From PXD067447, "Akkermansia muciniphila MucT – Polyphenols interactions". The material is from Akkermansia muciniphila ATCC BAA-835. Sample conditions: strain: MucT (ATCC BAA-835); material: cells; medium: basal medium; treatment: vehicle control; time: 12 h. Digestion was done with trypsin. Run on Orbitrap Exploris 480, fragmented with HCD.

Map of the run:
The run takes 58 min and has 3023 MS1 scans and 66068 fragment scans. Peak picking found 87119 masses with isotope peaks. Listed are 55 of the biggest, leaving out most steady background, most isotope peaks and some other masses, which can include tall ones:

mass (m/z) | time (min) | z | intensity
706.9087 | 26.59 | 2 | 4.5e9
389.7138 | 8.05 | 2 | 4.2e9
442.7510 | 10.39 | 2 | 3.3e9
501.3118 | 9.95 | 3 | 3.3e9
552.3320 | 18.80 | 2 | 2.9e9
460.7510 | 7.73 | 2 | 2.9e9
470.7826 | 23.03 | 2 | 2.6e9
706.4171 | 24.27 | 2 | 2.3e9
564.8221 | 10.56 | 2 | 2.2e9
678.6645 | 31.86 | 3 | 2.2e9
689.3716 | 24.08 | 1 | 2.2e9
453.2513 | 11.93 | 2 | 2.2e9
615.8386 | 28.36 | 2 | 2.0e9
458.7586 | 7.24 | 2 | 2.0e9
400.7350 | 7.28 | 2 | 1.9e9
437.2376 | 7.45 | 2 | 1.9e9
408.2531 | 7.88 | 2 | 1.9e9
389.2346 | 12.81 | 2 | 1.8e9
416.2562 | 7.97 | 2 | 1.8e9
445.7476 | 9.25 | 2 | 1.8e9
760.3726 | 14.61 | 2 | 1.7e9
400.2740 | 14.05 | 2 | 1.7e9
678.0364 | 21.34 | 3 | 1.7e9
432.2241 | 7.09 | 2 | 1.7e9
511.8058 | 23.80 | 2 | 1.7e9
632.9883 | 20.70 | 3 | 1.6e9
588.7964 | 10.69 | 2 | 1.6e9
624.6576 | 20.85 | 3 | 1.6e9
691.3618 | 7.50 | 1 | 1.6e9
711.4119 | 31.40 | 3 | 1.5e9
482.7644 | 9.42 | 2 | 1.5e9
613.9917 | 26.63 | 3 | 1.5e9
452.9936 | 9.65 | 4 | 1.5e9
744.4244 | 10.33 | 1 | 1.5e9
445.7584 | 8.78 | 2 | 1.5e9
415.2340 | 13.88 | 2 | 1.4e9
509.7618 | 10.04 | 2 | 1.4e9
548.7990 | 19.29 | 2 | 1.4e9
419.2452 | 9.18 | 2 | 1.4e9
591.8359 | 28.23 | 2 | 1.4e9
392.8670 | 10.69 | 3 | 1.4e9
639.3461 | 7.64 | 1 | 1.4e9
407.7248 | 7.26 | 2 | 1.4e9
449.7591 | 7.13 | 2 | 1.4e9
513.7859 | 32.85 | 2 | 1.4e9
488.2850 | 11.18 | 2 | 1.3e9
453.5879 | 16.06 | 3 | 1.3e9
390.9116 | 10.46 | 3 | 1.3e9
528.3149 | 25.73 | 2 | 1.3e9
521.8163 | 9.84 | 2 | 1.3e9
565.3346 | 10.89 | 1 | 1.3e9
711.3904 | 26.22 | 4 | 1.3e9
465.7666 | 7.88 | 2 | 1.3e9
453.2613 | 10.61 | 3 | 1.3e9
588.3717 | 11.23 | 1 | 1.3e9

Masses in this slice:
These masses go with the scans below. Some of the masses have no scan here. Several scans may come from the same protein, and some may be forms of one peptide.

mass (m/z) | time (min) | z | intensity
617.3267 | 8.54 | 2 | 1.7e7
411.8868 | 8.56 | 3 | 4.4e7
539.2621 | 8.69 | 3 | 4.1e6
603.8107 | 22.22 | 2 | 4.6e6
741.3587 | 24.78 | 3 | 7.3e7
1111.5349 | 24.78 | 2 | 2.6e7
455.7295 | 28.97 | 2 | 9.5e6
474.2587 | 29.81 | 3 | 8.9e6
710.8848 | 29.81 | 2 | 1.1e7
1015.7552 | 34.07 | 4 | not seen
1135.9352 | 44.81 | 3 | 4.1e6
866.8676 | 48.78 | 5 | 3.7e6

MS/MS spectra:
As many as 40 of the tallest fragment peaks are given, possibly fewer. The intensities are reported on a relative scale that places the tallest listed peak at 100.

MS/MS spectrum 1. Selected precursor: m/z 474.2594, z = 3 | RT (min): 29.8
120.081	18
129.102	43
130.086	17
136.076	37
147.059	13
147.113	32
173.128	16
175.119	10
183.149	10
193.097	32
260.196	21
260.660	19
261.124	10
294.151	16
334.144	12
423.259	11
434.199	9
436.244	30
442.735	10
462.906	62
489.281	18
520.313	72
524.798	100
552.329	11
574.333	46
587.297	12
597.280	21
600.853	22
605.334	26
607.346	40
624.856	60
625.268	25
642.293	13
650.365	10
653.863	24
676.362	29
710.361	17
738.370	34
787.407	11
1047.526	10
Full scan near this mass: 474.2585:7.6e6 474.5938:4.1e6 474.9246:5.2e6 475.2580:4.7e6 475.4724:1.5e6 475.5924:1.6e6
Likeliest peptide: NPARFDISPYLK
Match confidence: 99%
Interpreted peaks: 120.081 [imm(F)]; 129.102 [y1-H2O]; 130.086 [y1-NH3]; 136.076 [imm(Y)]; 147.113 [y1]; 260.196 [y2]; 260.660 [y4++]; 423.259 [y3]; 436.244 [y11+++]; 520.313 [y4]; 587.297 [int(PARFD)]; 605.334 [y10++]; 607.346 [y5]; 653.863 [y11++]

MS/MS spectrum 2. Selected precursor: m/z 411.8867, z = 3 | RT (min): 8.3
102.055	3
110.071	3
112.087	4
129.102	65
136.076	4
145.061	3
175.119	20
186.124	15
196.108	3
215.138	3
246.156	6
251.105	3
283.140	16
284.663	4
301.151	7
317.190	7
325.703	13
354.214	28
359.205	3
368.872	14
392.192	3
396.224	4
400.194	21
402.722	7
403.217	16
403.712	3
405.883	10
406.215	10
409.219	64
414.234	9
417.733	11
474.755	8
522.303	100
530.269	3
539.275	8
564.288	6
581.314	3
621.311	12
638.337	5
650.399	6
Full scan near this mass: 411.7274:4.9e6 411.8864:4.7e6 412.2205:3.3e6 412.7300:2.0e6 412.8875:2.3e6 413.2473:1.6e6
Likeliest peptide: ERNPVGSYRR
Match confidence: 99%
Interpreted peaks: 102.055 [a1]; 112.087 [imm(R-NH3)]; 136.076 [imm(Y)]; 175.119 [y1]; 368.872 [y9+++]; 400.194 [b3]; 405.883 [prec-H2O+++]; 406.215 [prec-NH3+++]; 409.219 [y7-NH3++]; 417.733 [y7++]; 474.755 [y8++]; 530.269 [b9++]; 564.288 [y4-NH3]; 581.314 [y4]; 621.311 [y5-NH3]; 638.337 [y5]

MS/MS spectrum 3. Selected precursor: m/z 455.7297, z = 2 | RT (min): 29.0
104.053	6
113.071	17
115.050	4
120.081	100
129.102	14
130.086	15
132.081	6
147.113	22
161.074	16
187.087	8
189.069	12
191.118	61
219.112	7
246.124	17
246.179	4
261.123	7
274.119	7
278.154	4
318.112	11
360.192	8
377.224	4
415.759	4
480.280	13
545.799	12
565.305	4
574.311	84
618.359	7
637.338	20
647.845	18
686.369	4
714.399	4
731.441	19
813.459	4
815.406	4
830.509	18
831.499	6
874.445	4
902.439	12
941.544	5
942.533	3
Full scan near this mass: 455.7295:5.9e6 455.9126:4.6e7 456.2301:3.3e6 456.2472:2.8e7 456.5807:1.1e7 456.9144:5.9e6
Likeliest peptide: SWPYVMK
Match confidence: 95%
Interpreted peaks: 104.053 [imm(M)]; 129.102 [y1-H2O]; 130.086 [y1-NH3]; 147.113 [y1]; 246.124 [a2]; 261.123 [y2-NH3]; 274.119 [b2]; 278.154 [y2]; 360.192 [y3-NH3]; 377.224 [y3]; 637.338 [y5]

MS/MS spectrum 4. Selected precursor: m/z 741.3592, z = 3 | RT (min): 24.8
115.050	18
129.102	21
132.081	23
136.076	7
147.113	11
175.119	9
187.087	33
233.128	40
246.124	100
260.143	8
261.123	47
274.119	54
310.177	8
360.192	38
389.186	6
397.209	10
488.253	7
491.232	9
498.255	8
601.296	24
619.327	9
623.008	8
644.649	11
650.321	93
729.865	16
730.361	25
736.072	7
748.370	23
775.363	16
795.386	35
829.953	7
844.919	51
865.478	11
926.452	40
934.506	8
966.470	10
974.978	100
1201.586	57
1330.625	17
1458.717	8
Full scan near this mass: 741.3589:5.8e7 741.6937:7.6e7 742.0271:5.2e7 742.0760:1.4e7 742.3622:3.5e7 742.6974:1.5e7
Likeliest peptide: SWPYVMKEPSNKNYTSYK
Match confidence: 99%
Interpreted peaks: 129.102 [y1-H2O]; 136.076 [imm(Y)]; 147.113 [y1]; 233.128 [int(PY-CO)]; 246.124 [a2]; 260.143 [int(MK)]; 261.123 [int(PY)]; 274.119 [b2]; 310.177 [y2]; 360.192 [int(PYV)]; 389.186 [int(MKE)]; 397.209 [y3]; 488.253 [int(VMKE)]; 491.232 [int(PYVM)]; 498.255 [y4]; 601.296 [y10++]; 619.327 [int(PYVMK)]; 650.321 [y16+++]; 729.865 [y12++]; 730.361 [y12++ M+1]; 748.370 [int(PYVMKE)]; 775.363 [y6]; 795.386 [y13++]; 844.919 [y14++]; 926.452 [y15++]; 966.470 [y16-NH3++]; 974.978 [y16++]; 1201.586 [y10]; 1330.625 [y11]; 1458.717 [y12]

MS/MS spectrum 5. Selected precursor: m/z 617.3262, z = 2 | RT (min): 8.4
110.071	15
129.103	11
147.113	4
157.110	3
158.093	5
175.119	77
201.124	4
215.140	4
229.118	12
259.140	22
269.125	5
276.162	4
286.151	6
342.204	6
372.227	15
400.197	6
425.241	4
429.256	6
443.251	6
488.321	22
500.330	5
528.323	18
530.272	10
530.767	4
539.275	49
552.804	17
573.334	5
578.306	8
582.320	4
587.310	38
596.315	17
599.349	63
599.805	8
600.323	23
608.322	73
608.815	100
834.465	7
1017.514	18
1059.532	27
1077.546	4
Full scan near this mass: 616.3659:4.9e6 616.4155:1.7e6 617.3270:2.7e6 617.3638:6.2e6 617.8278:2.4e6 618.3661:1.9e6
Same neutral mass as scan 2, at another charge and at about the same time. Recurring here: that scan's b3, b9++ and y1.
Likeliest peptide: ERNPVGSYRR
Match confidence: 98%
Interpreted peaks: 157.110 [y1-H2O]; 158.093 [y1-NH3]; 175.119 [y1]; 269.125 [b2-NH3]; 286.151 [b2]; 400.197 [b3]; 530.272 [b9++]; 552.804 [y9++]; 578.306 [b5-H2O]; 596.315 [b5]; 608.322 [prec-H2O++]; 608.815 [prec-NH3++]; 834.465 [y7]; 1059.532 [b9]

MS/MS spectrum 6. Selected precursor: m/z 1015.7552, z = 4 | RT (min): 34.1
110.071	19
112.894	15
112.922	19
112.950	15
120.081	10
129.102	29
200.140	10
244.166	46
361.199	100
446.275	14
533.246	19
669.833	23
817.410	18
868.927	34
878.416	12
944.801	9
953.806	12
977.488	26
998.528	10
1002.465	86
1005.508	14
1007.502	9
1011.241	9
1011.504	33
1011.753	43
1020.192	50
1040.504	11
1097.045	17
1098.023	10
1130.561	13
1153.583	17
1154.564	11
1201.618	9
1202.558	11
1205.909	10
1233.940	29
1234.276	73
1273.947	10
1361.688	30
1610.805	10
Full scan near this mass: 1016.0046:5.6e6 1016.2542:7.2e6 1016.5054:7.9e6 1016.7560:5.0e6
Likeliest peptide: VHIRDFFAQANPVDQRDWALNIDHAKPGTVDGDWR
Match confidence: 60%
Interpreted peaks: 110.071 [imm(H)]; 120.081 [imm(F)]; 200.140 [int(AK)]; 361.199 [y2]; 533.246 [y4]; 669.833 [y12++]; 817.410 [y21+++]; 953.806 [b24+++]; 977.488 [b25+++]; 1002.465 [y9]; 1005.508 [b17++]; 1011.241 [prec-H2O++++]; 1011.504 [prec-NH3++++]; 1011.753 [prec-NH3++++ M+1]; 1020.192 [b26+++]; 1130.561 [y10]; 1201.618 [y11]; 1233.940 [b33+++]; 1234.276 [b33+++ M+1]; 1361.688 [b23++]; 1610.805 [b14]

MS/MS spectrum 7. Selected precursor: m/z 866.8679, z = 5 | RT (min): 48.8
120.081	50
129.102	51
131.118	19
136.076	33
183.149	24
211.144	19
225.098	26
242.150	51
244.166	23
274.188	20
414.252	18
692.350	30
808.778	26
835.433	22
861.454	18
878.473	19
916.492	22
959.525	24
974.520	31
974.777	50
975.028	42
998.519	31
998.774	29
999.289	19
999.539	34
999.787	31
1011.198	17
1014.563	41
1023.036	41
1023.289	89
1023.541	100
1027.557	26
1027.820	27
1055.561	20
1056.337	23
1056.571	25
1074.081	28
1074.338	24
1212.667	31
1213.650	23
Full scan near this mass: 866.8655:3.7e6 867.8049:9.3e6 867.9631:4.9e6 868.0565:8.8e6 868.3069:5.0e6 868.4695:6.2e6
Likeliest peptide: LQVDVDVRNLFPATEKLDGCTVSMALYDAAGKLVEPVKPK
Match confidence: 60%
Interpreted peaks: 120.081 [imm(F)]; 129.102 [y1-H2O]; 136.076 [imm(Y)]; 242.150 [b2]; 244.166 [y2]; 878.473 [y25+++]; 1011.198 [y29+++]; 1027.557 [b18++]

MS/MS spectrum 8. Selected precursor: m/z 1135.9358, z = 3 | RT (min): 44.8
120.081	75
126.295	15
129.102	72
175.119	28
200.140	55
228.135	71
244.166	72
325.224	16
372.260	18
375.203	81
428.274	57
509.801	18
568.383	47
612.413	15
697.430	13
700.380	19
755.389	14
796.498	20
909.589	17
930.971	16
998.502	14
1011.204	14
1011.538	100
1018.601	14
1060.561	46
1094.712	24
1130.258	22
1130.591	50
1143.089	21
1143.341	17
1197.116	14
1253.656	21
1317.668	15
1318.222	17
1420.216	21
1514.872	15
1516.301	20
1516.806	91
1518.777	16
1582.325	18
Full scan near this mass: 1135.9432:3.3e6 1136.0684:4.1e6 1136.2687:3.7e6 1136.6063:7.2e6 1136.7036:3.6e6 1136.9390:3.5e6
Likeliest peptide: NLFPATEKLDGCTVSMALYDAAGKLVEPVKPK
Match confidence: 90%
Interpreted peaks: 120.081 [imm(F)]; 129.102 [y1-H2O]; 200.140 [a2]; 228.135 [b2]; 244.166 [y2]; 325.224 [int(PVK)]; 372.260 [y3]; 375.203 [b3]; 568.383 [y5]; 697.430 [y6]; 796.498 [y7]; 909.589 [y8]; 1011.204 [y29+++]; 1094.712 [y10]; 1130.258 [prec-NH3+++]; 1130.591 [y22-NH3++]; 1514.872 [y14]; 1516.301 [y29++]

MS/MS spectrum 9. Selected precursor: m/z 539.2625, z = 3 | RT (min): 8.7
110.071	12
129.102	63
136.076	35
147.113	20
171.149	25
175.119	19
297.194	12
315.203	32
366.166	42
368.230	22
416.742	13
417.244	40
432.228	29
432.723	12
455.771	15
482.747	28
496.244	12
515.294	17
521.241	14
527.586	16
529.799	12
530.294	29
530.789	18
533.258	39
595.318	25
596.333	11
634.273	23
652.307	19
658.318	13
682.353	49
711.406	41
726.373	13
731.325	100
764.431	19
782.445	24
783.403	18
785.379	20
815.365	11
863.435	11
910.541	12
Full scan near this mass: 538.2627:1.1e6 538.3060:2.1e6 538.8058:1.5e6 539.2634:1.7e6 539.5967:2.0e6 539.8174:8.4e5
Likeliest peptide: EPSNKNYTSYKER
Match confidence: 90%
Interpreted peaks: 136.076 [imm(Y)]; 175.119 [y1]; 496.244 [y12+++]; 533.258 [prec-H2O+++]; 595.318 [y4]; 652.307 [b6-H2O]; 682.353 [y5]; 783.403 [y6]; 815.365 [b7-H2O]

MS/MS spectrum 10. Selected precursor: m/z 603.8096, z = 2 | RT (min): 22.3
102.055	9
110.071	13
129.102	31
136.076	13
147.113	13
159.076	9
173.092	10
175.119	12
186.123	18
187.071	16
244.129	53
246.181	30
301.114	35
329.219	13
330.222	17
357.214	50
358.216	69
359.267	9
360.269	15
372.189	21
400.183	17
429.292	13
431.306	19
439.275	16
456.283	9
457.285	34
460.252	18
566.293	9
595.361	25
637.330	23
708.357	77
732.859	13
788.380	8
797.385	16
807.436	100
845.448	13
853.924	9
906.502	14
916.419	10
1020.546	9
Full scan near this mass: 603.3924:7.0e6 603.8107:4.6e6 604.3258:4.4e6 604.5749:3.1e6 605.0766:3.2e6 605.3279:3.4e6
Likeliest peptide: GENVVAAEVYR
Match confidence: 99%
Interpreted peaks: 102.055 [imm(E)]; 136.076 [imm(Y)]; 159.076 [a2]; 175.119 [y1]; 187.071 [b2]; 301.114 [b3]; 372.189 [a4]; 400.183 [b4]; 566.293 [y4]; 637.330 [y5]; 807.436 [y7]; 906.502 [y8]; 1020.546 [y9]

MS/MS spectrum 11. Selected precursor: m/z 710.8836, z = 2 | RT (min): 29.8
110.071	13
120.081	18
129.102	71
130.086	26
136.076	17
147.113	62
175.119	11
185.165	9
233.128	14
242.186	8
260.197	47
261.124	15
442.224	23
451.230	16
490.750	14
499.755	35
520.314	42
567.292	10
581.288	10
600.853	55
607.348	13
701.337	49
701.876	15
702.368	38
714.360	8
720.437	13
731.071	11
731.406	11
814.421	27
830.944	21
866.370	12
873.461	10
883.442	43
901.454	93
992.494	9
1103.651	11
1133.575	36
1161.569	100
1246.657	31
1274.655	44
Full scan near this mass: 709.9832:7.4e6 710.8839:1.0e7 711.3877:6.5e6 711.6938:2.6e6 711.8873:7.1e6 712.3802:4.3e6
Same neutral mass as scan 1, at another charge and at about the same time. Recurring here: scan 1's y1, y2, y4 and y5.
Likeliest peptide: NPARFDISPYLK
Match confidence: 99%
Interpreted peaks: 120.081 [imm(F)]; 129.102 [y1-H2O]; 130.086 [y1-NH3]; 136.076 [imm(Y)]; 147.113 [y1]; 233.128 [int(PY-CO)]; 242.186 [y2-H2O]; 260.197 [y2]; 261.124 [int(PY)]; 442.224 [b8-H2O++]; 451.230 [b8++]; 490.750 [b9-H2O++]; 499.755 [b9++]; 520.314 [y4]; 581.288 [b10++]; 607.348 [y5]; 701.337 [b6]; 701.876 [prec-H2O++]; 702.368 [prec-NH3++]; 720.437 [y6]; 814.421 [b7]; 873.461 [a8]; 883.442 [b8-H2O]; 901.454 [b8]; 1133.575 [a10]; 1161.569 [b10]; 1246.657 [a11]; 1274.655 [b11]

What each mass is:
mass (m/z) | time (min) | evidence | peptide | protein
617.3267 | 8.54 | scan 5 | ERNPVGSYRR | beta-galactosidase (B2UQC2)
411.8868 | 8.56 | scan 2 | ERNPVGSYRR | beta-galactosidase (B2UQC2)
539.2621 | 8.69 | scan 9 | EPSNKNYTSYKER | beta-galactosidase (B2UQC2)
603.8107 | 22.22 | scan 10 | GENVVAAEVYR | beta-galactosidase (B2UQC2)
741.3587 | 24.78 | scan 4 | SWPYVMKEPSNKNYTSYK | beta-galactosidase (B2UQC2)
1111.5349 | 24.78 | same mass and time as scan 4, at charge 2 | SWPYVMKEPSNKNYTSYK | beta-galactosidase (B2UQC2)
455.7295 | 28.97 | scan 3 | SWPYVMK | beta-galactosidase (B2UQC2)
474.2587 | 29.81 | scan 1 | NPARFDISPYLK | beta-galactosidase (B2UQC2)
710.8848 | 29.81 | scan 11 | NPARFDISPYLK | beta-galactosidase (B2UQC2)
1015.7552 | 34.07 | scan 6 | VHIRDFFAQANPVDQRDWALNIDHAKPGTVDGDWR (uncertain) | beta-galactosidase (B2UQC2), if the peptide is right
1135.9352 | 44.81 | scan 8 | NLFPATEKLDGCTVSMALYDAAGKLVEPVKPK | beta-galactosidase (B2UQC2)
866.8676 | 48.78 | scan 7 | LQVDVDVRNLFPATEKLDGCTVSMALYDAAGKLVEPVKPK (uncertain) | beta-galactosidase (B2UQC2), if the peptide is right

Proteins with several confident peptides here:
- Scans 1, 2, 3, 4, 5, 8, 9, 10 and 11: 7 peptides of beta-galactosidase (Amuc_0824, B2UQC2). These scans cover residues 138-165, 206-217, 219-229 and 302-333 of its 1264 residues. Scans 6 and 7 may belong here too.